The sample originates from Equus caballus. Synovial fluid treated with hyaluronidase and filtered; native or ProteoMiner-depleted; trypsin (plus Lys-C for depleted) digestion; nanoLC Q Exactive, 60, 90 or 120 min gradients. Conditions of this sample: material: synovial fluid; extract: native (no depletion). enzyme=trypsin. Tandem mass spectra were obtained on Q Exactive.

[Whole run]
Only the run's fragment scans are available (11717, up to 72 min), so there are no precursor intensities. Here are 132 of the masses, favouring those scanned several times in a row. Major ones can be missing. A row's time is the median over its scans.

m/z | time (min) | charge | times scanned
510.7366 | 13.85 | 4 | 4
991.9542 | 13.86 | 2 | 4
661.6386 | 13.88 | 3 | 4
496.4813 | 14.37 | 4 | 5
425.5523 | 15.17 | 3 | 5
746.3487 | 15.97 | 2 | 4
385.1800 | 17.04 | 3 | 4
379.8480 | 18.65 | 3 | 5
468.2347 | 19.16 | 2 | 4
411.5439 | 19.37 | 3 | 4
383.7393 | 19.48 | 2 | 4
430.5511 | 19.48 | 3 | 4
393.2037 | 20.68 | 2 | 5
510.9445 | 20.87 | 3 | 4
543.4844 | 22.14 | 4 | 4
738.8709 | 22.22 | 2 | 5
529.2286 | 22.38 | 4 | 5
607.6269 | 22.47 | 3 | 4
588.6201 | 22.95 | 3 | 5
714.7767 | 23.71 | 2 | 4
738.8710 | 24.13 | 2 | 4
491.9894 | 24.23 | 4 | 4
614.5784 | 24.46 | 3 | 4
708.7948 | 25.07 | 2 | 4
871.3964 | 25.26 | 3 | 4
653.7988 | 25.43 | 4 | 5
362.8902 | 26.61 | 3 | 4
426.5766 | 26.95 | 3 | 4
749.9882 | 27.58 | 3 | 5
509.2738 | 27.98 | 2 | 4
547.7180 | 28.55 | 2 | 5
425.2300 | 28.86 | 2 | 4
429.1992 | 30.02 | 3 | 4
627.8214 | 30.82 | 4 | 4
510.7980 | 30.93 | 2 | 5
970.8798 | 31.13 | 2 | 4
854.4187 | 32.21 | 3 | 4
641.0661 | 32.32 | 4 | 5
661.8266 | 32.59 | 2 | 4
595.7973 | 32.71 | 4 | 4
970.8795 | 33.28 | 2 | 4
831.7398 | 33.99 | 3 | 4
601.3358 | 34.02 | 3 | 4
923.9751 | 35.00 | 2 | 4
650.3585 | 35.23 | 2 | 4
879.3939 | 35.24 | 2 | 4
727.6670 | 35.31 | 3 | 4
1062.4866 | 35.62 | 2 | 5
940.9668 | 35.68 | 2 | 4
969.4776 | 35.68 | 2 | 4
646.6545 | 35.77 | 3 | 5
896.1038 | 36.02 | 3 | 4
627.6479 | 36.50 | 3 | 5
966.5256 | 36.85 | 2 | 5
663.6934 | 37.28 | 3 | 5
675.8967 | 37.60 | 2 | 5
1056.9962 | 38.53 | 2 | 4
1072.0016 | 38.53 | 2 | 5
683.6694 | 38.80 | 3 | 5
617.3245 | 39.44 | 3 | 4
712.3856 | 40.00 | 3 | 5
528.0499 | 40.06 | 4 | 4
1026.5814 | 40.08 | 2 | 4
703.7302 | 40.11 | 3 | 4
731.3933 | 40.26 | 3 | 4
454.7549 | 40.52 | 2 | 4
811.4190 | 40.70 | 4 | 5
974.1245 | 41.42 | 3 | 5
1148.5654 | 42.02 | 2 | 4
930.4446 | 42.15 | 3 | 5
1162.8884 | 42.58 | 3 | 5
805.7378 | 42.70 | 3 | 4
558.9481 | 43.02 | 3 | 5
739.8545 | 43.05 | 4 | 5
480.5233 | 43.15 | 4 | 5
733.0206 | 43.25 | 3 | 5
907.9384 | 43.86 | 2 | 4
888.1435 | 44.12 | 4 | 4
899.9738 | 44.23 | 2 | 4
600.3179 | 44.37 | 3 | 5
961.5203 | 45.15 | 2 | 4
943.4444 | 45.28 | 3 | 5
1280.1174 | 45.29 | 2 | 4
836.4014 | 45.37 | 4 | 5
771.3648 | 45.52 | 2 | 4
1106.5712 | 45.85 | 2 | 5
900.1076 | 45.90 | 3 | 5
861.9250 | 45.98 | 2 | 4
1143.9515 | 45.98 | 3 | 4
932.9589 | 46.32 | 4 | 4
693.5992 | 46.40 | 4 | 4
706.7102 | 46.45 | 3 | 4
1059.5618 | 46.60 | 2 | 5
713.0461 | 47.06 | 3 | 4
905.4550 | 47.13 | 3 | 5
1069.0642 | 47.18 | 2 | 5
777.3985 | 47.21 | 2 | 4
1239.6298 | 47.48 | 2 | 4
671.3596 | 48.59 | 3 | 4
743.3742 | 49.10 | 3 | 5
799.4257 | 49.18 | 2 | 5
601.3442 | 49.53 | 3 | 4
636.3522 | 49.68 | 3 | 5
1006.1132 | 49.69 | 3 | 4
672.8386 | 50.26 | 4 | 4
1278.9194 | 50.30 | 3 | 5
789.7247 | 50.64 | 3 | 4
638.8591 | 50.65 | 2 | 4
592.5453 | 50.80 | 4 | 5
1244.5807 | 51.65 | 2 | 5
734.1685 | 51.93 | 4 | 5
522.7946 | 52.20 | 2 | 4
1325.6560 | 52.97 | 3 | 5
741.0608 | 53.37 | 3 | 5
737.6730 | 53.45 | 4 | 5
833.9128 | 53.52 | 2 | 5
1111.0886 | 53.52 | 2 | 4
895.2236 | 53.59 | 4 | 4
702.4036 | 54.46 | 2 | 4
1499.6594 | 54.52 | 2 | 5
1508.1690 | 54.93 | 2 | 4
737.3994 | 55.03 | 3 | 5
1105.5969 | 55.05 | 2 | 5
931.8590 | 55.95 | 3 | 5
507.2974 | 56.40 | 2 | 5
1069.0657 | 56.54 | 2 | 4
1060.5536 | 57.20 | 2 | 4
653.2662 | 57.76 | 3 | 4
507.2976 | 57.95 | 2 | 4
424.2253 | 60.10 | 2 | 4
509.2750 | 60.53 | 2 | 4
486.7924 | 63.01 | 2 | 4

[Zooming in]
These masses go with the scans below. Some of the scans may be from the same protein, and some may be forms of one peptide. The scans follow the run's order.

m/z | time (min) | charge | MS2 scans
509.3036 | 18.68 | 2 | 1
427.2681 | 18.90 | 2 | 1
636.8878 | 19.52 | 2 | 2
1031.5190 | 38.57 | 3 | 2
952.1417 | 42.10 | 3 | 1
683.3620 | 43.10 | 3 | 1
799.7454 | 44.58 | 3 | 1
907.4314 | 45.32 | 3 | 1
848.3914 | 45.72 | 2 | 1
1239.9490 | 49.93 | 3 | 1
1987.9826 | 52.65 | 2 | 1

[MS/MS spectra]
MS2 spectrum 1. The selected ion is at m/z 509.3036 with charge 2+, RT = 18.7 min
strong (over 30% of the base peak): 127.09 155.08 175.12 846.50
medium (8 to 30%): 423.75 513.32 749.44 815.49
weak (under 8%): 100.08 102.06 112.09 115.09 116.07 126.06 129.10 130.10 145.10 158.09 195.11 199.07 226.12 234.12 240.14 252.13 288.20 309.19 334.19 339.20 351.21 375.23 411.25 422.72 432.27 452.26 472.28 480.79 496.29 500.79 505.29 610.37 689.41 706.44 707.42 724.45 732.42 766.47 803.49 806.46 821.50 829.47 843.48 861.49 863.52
Rank 1: GPPPRPQLR - 0.99
Explained peaks: 175.12: y1 | 288.20: y2 | 513.32: y4 | 766.47: y6 | 863.52: y7 | 432.27: y7(2+) | 480.79: y8(2+) | 155.08: b2 | 252.13: b3 | 505.29: b5 | 843.48: b8 | 158.09: y1-17 | 496.29: y4-17 | 749.44: y6-17 | 375.23: y6-17(2+) | 846.50: y7-17 | 423.75: y7-17(2+) | 472.28: y8-17(2+) | 234.12: b3-18 | 127.09: a2 | 815.49: a8 | 500.79: parent-17(2+) | 195.11: internal-PP | 226.12: internal-PQ | 339.20: internal-PQL | 351.21: internal-PPR | 689.41: internal-PPRPQL | 112.09: Imm-R-17

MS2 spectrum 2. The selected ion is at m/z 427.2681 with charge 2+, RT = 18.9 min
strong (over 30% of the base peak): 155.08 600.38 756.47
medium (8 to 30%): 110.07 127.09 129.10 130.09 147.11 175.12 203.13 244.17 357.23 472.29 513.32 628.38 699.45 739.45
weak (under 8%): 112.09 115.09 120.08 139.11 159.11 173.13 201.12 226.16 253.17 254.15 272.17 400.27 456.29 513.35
Rank 1: PGVSLRPK - 0.99
Explained peaks: 147.11: y1 | 244.17: y2 | 400.27: y3 | 513.35: y4 | 600.38: y5 | 699.45: y6 | 756.47: y7 | 155.08: b2 | 254.15: b3 | 129.10: y1-18 | 130.09: y1-17 | 739.45: y7-17 | 127.09: a2 | 226.16: a3 | 173.13: internal-SL-28 | 201.12: internal-SL | 357.23: internal-SLR | 456.29: internal-VSLR | 112.09: Imm-R-17

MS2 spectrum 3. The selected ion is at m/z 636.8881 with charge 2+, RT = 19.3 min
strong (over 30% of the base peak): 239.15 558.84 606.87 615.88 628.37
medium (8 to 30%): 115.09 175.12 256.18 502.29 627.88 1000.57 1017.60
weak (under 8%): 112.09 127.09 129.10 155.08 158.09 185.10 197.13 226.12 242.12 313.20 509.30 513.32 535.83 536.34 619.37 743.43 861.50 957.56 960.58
Rank 1: VRGPPPRPQLR - 0.90
Explained peaks: 175.12: y1 | 513.32: y4 | 960.58: y8 | 1017.60: y9 | 509.30: y9(2+) | 256.18: b2 | 313.20: b3 | 158.09: y1-17 | 1000.57: y9-17 | 239.15: b2-17 | 743.43: b7-17 | 627.88: parent-18(2+) | 628.37: parent-17(2+) | 127.09: internal-GP-28 | 155.08: internal-GP | 226.12: internal-PQ | 112.09: Imm-R-17

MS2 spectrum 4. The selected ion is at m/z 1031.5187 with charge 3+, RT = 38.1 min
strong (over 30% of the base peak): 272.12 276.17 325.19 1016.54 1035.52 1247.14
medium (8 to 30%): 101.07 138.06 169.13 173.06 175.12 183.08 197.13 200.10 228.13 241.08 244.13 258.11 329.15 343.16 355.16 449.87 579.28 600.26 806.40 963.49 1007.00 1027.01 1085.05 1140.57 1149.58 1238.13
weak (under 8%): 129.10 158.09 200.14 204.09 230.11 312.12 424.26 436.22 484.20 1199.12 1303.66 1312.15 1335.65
Rank 1: DGVAQEPVQVGSPTIEH[Carbamidomethyl]QFPLGAVTSDTR - 0.30; alternatively DGVAQEPVQVGSPTIE[Carbamidomethyl]HQFPLGAVTSDTR - 0.10; alternatively another sequence or form - 0.60
The site of the modification is ambiguous.
Explained peaks (best match): 175.12: y1 | 276.17: y2 | 579.28: y5 | 806.40: y8 | 1016.54: y10 | 963.49: y17(2+) | 1007.00: y18(2+) | 1035.52: y19(2+) | 1085.05: y20(2+) | 1247.14: y23(2+) | 173.06: b2 | 272.12: b3 | 343.16: b4 | 600.26: b6 | 158.09: y1-17 | 1027.01: y19-17(2+) | 1140.57: y21-17(2+) | 1238.13: y23-18(2+) | 244.13: a3 | 169.13: internal-PV-28 | 197.13: internal-PV | 200.10: internal-AQ | 200.14: internal-VQ-28 | 228.13: internal-VQ | 230.11: internal-QE-28 | 258.11: internal-QE | 325.19: internal-PVQ | 329.15: internal-AQE | 355.16: internal-QEP | 424.26: internal-PVQV | 101.07: Imm-Q

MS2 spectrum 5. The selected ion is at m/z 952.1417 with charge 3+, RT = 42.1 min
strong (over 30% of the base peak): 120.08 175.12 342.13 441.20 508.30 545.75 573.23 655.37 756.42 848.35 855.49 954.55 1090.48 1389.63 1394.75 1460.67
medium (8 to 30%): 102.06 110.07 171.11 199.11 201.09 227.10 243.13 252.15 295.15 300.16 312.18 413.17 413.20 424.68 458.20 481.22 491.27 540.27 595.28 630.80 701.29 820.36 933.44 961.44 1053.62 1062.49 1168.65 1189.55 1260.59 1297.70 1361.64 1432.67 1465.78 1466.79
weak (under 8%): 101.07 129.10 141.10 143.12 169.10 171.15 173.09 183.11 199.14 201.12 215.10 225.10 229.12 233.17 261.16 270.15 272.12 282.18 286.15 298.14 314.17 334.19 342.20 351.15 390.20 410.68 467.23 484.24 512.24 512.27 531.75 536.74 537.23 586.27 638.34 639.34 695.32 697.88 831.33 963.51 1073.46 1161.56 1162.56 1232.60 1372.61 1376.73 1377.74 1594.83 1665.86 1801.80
Rank 1: REGDDQFLEVAEAPEDVVVTFPVHR - 0.99
Explained peaks: 175.12: y1 | 312.18: y2 | 508.30: y4 | 655.37: y5 | 756.42: y6 | 855.49: y7 | 954.55: y8 | 1053.62: y9 | 1168.65: y10 | 1297.70: y11 | 1394.75: y12 | 697.88: y12(2+) | 1465.78: y13 | 1594.83: y14 | 1665.86: y15 | 286.15: b2 | 458.20: b4 | 573.23: b5 | 701.29: b6 | 351.15: b6(2+) | 848.35: b7 | 424.68: b7(2+) | 961.44: b8 | 481.22: b8(2+) | 1090.48: b9 | 545.75: b9(2+) | 1189.55: b10 | 595.28: b10(2+) | 1260.59: b11 | 630.80: b11(2+) | 1389.63: b12 | 695.32: b12(2+) | 1460.67: b13 | 1801.80: b16 | 295.15: y2-17 | 491.27: y4-17 | 638.34: y5-17 | 1376.73: y12-18 | 831.33: b7-17 | 1073.46: b9-17 | 536.74: b9-18(2+) | 537.23: b9-17(2+) | 586.27: b10-18(2+) | 1372.61: b12-17 | 820.36: a7 | 933.44: a8 | 1062.49: a9 | 1161.56: a10 | 1232.60: a11 | 1361.64: a12 | 1432.67: a13 | 141.10: internal-AP-28 | 143.12: internal-VA-28 | 169.10: internal-AP | 171.11: internal-VA | 171.15: internal-VV-28 | 173.09: internal-AE-28 | 183.11: internal-VT-18 | 199.11: internal-PE-28 | 199.14: internal-VV | 201.09: internal-AE | 201.12: internal-VT | 215.10: internal-DV | 227.10: internal-PE | 229.12: internal-EV | 233.17: internal-FL-28 | 243.13: internal-LE | 261.16: internal-FL | 272.12: internal-AEA | 298.14: internal-EAP | 300.16: internal-EVA | 314.17: internal-DVV | 334.19: internal-PVH | 342.13: internal-PED | 342.20: internal-LEV | 390.20: internal-FLE | 413.17: internal-APED | 441.20: internal-PEDV | 540.27: internal-PEDVV | 639.34: internal-PEDVVV | 101.07: Imm-Q | 102.06: Imm-E | 110.07: Imm-H | 120.08: Imm-F | 1162.56: a10 isotope | 1377.74: y12-18 isotope | 1466.79: y13 isotope

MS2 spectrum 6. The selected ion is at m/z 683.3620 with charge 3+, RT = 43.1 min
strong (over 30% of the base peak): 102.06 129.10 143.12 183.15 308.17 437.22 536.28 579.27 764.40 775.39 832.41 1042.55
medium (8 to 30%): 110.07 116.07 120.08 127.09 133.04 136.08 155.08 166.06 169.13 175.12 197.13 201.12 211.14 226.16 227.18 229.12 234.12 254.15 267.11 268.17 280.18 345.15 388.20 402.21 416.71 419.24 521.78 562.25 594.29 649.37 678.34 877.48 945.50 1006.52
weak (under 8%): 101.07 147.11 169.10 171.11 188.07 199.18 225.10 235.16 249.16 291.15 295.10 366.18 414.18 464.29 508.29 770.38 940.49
Rank 1: [Carbamidomethyl]-IHEVLDLEPLGPVC[Carbamidomethyl]PFR - 0.85; alternatively IH[Carbamidomethyl]EVLDLEPLGPVC[Carbamidomethyl]PFR - 0.05
The site of the modification is ambiguous.
Explained peaks (best match): 175.12: y1 | 419.24: y3 | 579.27: y4 | 678.34: y5 | 775.39: y6 | 388.20: y6(2+) | 832.41: y7 | 416.71: y7(2+) | 945.50: y8 | 1042.55: y9 | 521.78: y9(2+) | 171.11: b1 | 308.17: b2 | 437.22: b3 | 536.28: b4 | 649.37: b5 | 764.40: b6 | 877.48: b7 | 1006.52: b8 | 402.21: y3-17 | 562.25: y4-17 | 143.12: a1 | 280.18: a2 | 508.29: a4 | 127.09: internal-GP-28 | 155.08: internal-GP | 169.13: internal-PV-28 | 183.15: internal-PL-28 | 197.13: internal-PV | 201.12: internal-EV-28 | 211.14: internal-PL | 229.12: internal-EV | 254.15: internal-GPV | 267.11: internal-HE | 268.17: internal-PLG | 366.18: internal-HEV | 414.18: internal-GPVC[Carbamidomethyl] | 464.29: internal-PLGPV | 102.06: Imm-E | 110.07: Imm-H | 120.08: Imm-F | 133.04: Imm-C(cam)

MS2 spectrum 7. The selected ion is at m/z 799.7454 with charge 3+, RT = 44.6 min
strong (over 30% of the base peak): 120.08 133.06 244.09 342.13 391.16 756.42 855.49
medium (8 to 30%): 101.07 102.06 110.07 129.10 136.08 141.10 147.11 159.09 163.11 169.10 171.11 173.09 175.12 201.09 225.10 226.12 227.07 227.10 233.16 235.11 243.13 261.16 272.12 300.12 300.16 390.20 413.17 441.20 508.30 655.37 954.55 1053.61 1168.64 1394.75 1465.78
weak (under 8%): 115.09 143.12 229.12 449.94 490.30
Relative to scan 5, this peptide measures about 457.19 Da lighter. The peaks in common include scan 5's y5, y6, y7, y8, y9, y10, y12 and y13. Shifted by that mass: that scan's b6 to 244.09 (b2 here), b7 to 391.16 (b3 here).
Rank 1: DQFLEVAEAPEDVVVTFPVHR - 0.99
Explained peaks: 175.12: y1 | 508.30: y4 | 655.37: y5 | 756.42: y6 | 855.49: y7 | 954.55: y8 | 1053.61: y9 | 1168.64: y10 | 1394.75: y12 | 1465.78: y13 | 244.09: b2 | 391.16: b3 | 227.07: b2-17 | 141.10: internal-AP-28 | 143.12: internal-VA-28 | 169.10: internal-AP | 171.11: internal-VA | 173.09: internal-AE-28 | 201.09: internal-AE | 227.10: internal-PE | 229.12: internal-EV | 233.16: internal-FL-28 | 243.13: internal-LE | 261.16: internal-FL | 272.12: internal-AEA | 300.16: internal-EVA | 342.13: internal-PED | 390.20: internal-FLE | 413.17: internal-APED | 441.20: internal-PEDV | 101.07: Imm-Q | 102.06: Imm-E | 110.07: Imm-H | 120.08: Imm-F

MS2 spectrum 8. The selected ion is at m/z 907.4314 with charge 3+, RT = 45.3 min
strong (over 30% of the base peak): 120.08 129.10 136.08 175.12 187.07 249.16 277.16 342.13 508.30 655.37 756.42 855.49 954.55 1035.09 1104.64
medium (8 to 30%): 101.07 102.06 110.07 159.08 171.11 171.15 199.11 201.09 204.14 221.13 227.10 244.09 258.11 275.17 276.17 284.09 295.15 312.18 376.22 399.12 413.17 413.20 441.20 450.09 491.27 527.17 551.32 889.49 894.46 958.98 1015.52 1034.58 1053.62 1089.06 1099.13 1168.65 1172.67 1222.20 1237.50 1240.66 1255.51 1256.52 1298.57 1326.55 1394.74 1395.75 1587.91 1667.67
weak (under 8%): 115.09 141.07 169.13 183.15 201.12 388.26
Against scan 5, this peptide measures about 134.13 Da lighter. Shared peaks include scan 5's y4, y5, y6, y7, y8, y9, y10 and y12. Shifted by that mass: that scan's b12 to 1255.51 (b11 here), b13 to 1326.55 (b12 here), b16 to 1667.67 (b15 here).
Rank 1: EGDDQFLEVAEAPEDVVVTFPVHR + a sodium ion in place of a proton (+21.982 Da) (site open) - 0.90
Explained peaks: 175.12: y1 | 312.18: y2 | 508.30: y4 | 655.37: y5 | 756.42: y6 | 855.49: y7 | 954.55: y8 | 1053.62: y9 | 1168.65: y10 | 1394.74: y12 | 187.07: b2 | 1255.51: b11 | 1326.55: b12 | 1667.67: b15 | 295.15: y2-17 | 491.27: y4-17 | 1237.50: b11-18 | 102.06: a1 | 159.08: a2 | 171.11: internal-VA | 199.11: internal-PE-28 | 201.09: internal-AE | 201.12: internal-VT | 227.10: internal-PE | 244.09: internal-DQ | 342.13: internal-PED | 413.17: internal-APED | 441.20: internal-PEDV | 101.07: Imm-Q | 110.07: Imm-H | 120.08: Imm-F | 1256.52: b11 isotope | 1395.75: y12 isotope

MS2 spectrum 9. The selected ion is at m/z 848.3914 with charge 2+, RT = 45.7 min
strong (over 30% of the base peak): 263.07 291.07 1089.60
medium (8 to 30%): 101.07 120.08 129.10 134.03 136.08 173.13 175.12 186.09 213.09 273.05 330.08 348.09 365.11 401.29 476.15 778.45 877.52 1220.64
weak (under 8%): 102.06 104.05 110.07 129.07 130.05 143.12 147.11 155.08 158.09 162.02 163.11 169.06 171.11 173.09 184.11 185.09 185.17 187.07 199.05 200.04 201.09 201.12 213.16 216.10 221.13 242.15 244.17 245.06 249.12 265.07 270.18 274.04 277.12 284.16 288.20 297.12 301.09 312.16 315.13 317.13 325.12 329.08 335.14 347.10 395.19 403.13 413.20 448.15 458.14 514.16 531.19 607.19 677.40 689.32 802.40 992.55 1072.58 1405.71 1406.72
Rank 1: unidentified

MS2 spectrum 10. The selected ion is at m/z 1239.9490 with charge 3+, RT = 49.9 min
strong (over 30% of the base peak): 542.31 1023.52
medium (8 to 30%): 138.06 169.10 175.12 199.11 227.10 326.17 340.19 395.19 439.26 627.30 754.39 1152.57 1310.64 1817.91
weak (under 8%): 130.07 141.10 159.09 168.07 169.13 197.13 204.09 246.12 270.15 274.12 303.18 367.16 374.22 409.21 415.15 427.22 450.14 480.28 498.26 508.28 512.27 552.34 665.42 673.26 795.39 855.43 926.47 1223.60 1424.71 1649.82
Rank 1: SWSGDSAPVELLLSDETLPAPELSAEPATPDPAAGAR - 0.90
Explained peaks: 175.12: y1 | 303.18: y3 | 374.22: y4 | 542.31: y6 | 754.39: y8 | 855.43: y9 | 926.47: y10 | 1023.52: y11 | 512.27: y11(2+) | 1152.57: y12 | 1223.60: y13 | 1310.64: y14 | 1649.82: y17 | 1817.91: y19 | 274.12: b2 | 673.26: b7-18 | 1424.71: b14-18 | 246.12: a2 | 141.10: internal-AP-28 | 169.10: internal-AP | 169.13: internal-PV-28 | 197.13: internal-PV | 199.11: internal-TP | 227.10: internal-PE | 270.15: internal-PAT | 326.17: internal-PVE | 340.19: internal-PEL | 395.19: internal-PAPE | 427.22: internal-PELS | 439.26: internal-PVEL | 498.26: internal-PELSA | 508.28: internal-PAPEL | 552.34: internal-PVELL | 627.30: internal-PELSAE | 665.42: internal-PVELLL | 159.09: Imm-W

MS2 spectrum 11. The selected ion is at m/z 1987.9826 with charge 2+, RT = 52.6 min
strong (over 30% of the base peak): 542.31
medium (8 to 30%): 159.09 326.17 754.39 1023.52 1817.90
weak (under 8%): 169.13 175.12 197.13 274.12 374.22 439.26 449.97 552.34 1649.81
Relative to scan 10, the neutral mass is about 257.13 Da heavier. Shared peaks include that scan's y1, y4, y6, y8, y11, y17 and y19.
Rank 1: AWSWSGDSAPVELLLSDETLPAPELSAEPATPDPAAGAR - 0.60; alternatively another sequence or form - 0.40
Explained peaks: 175.12: y1 | 374.22: y4 | 542.31: y6 | 754.39: y8 | 1023.52: y11 | 1649.81: y17 | 1817.90: y19 | 169.13: internal-PV-28 | 197.13: internal-PV | 274.12: internal-WS | 326.17: internal-PVE | 439.26: internal-PVEL | 552.34: internal-PVELL | 159.09: Imm-W

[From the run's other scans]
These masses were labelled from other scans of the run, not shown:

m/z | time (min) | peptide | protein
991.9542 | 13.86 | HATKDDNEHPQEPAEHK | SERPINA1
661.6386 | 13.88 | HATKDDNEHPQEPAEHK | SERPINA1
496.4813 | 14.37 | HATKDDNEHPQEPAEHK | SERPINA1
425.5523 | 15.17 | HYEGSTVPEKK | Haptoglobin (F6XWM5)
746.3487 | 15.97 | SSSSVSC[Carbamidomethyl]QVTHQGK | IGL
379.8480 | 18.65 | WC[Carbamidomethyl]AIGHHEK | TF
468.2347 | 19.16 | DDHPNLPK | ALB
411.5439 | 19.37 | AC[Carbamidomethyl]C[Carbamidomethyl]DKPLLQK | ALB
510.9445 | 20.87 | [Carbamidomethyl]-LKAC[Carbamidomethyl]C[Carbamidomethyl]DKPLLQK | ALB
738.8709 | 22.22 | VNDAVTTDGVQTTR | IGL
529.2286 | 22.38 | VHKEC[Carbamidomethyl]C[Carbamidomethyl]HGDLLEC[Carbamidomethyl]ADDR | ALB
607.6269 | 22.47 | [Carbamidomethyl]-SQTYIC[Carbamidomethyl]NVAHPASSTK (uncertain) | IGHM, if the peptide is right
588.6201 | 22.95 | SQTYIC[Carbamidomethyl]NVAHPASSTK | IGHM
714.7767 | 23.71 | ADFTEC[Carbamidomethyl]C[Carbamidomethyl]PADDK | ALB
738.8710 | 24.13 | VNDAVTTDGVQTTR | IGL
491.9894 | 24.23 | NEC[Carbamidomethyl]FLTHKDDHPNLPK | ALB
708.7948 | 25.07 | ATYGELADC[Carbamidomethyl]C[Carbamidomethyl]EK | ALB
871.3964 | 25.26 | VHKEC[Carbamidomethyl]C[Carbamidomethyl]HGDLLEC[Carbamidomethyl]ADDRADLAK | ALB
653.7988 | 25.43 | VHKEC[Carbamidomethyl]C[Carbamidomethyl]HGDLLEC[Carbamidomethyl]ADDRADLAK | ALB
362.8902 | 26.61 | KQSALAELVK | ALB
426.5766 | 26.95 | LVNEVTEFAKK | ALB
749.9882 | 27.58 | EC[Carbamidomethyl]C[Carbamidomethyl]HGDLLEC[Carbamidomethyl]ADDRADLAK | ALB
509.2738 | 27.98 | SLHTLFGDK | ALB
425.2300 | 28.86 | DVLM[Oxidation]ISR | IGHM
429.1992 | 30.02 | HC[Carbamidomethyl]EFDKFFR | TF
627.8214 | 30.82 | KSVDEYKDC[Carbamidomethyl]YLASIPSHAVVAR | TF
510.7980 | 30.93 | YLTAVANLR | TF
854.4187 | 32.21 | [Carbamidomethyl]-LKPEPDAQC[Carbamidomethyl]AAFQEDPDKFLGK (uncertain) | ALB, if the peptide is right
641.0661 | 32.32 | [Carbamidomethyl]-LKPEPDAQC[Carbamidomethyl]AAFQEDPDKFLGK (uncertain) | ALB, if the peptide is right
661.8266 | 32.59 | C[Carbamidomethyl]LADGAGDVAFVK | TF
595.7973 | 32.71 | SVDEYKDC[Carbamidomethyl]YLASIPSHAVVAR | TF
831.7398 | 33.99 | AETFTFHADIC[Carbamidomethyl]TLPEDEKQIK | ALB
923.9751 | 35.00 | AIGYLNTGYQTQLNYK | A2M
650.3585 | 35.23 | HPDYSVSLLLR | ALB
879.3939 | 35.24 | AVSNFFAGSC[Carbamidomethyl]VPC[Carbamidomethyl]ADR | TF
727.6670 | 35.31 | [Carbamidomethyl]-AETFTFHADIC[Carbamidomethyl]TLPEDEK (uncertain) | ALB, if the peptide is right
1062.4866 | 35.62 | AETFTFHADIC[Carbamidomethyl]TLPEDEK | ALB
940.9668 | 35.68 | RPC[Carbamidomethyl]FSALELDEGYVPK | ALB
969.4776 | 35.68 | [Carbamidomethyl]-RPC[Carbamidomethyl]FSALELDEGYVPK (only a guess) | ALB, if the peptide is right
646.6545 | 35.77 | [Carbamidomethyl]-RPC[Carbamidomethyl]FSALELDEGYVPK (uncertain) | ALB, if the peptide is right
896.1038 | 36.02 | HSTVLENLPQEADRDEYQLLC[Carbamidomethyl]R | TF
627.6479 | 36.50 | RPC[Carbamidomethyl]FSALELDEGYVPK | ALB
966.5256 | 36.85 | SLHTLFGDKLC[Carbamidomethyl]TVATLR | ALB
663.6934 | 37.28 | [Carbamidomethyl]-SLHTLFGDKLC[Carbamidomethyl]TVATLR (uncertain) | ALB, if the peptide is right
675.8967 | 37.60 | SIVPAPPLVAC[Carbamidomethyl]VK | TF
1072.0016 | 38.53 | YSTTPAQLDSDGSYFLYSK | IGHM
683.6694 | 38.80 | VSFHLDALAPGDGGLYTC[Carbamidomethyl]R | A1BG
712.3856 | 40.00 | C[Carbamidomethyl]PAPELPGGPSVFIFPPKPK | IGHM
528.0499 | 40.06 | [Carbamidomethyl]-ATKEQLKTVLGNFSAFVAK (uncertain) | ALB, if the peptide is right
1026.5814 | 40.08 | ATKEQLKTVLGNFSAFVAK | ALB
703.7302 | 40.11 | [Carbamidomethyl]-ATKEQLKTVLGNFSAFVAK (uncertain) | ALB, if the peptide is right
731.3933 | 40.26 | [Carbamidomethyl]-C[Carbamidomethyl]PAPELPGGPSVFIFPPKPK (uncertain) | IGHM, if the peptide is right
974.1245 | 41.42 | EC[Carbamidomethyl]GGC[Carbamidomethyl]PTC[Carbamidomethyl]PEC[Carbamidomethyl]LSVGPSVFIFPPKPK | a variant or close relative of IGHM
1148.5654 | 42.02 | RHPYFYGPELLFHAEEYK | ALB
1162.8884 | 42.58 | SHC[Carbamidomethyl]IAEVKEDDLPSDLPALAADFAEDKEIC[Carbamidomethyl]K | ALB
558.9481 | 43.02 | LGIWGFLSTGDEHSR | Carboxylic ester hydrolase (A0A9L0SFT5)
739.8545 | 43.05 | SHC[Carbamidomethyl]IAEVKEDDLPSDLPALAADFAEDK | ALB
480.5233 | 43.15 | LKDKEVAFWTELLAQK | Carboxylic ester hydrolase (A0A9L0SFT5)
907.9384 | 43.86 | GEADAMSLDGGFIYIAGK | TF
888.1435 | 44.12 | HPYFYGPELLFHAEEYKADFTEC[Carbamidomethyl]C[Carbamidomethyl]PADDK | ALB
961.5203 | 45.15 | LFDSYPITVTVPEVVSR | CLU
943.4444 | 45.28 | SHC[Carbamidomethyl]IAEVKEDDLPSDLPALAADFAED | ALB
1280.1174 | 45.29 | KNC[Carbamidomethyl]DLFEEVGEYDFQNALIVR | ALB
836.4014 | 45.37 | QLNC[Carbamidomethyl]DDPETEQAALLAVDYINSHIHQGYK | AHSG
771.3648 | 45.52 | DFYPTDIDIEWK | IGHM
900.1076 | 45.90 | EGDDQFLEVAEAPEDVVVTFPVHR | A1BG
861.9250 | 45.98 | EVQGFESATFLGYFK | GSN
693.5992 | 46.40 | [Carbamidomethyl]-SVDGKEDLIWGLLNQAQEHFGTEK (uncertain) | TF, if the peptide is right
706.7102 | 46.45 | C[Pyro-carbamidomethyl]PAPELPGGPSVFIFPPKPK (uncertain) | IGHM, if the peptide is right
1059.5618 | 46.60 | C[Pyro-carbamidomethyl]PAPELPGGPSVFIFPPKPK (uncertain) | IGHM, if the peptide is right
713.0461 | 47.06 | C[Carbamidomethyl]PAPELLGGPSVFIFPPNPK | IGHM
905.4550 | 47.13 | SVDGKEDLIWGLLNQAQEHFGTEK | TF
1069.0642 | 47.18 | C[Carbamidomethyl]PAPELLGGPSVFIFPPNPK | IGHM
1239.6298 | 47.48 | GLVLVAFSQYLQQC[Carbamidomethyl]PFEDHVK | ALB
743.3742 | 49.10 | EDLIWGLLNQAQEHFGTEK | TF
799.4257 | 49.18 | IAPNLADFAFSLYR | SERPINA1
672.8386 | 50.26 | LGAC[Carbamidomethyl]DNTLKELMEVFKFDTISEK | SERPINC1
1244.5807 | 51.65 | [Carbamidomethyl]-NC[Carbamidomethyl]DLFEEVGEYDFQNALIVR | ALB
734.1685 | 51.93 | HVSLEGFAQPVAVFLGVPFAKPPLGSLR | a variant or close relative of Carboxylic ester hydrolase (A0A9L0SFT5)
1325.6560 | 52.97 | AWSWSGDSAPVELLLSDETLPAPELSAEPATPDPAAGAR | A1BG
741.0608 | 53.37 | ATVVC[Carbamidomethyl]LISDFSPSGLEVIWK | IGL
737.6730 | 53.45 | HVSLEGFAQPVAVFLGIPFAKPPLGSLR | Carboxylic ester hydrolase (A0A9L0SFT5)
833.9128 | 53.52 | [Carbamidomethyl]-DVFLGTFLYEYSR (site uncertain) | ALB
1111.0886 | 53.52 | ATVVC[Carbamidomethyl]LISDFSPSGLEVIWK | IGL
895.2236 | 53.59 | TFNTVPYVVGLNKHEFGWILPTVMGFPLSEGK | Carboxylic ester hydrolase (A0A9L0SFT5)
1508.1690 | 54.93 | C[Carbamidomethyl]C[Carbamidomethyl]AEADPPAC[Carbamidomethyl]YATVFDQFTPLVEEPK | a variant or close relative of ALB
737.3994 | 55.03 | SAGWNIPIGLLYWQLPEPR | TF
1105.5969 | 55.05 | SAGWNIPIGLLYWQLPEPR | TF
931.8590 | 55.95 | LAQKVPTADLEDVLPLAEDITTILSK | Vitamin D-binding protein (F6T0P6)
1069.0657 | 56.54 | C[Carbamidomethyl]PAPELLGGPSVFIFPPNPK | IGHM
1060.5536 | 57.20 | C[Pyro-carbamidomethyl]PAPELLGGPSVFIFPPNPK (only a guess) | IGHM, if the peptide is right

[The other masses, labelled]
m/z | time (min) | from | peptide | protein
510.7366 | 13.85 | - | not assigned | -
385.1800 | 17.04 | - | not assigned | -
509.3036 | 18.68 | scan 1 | GPPPRPQLR | A1BG
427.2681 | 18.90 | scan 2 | PGVSLRPK | A1BG
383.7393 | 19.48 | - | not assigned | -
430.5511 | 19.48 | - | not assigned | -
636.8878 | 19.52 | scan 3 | VRGPPPRPQLR | A1BG
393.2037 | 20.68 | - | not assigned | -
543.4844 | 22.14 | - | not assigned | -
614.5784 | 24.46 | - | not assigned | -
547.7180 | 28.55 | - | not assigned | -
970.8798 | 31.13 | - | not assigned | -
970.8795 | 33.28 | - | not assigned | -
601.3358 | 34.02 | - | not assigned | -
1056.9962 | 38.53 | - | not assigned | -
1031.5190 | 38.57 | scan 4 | DGVAQEPVQVGSPTIEH[Carbamidomethyl]QFPLGAVTSDTR (only a guess) | A1BG, if the peptide is right
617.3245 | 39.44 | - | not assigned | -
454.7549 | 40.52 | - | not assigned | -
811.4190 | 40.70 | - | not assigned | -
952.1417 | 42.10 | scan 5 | REGDDQFLEVAEAPEDVVVTFPVHR | A1BG
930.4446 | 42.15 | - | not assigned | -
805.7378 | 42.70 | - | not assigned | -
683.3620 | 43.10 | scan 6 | [Carbamidomethyl]-IHEVLDLEPLGPVC[Carbamidomethyl]PFR (site uncertain) | DCN
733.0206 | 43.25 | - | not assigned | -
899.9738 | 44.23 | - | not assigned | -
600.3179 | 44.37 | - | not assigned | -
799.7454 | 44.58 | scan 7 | DQFLEVAEAPEDVVVTFPVHR | A1BG
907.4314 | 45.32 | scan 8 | EGDDQFLEVAEAPEDVVVTFPVHR with a sodium ion in place of a proton (+21.982 Da) (unlocalised) | A1BG
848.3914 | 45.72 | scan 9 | not assigned | -
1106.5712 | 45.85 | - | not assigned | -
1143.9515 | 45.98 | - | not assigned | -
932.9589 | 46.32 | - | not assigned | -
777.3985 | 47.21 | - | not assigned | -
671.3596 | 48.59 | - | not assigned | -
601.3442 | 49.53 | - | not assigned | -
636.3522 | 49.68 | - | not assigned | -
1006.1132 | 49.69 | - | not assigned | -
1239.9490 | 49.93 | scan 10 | SWSGDSAPVELLLSDETLPAPELSAEPATPDPAAGAR | A1BG
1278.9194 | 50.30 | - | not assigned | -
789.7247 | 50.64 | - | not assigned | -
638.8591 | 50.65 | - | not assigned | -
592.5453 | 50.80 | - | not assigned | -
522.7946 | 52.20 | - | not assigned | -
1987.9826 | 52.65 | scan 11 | AWSWSGDSAPVELLLSDETLPAPELSAEPATPDPAAGAR (uncertain) | A1BG, if the peptide is right
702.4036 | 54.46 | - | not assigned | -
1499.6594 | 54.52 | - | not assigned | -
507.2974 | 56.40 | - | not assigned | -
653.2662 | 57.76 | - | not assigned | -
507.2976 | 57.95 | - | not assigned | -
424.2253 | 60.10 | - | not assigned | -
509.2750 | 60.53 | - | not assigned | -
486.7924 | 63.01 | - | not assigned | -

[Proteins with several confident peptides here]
- Scans 1, 2, 3, 5, 7, 8 and 10: 7 peptides of Alpha-1-B glycoprotein (A1BG, F6VJR6). These scans cover residues 155-179, 227-234, 294-330 and 406-416 of its 506 residues. Scans 4 and 11 may belong here too.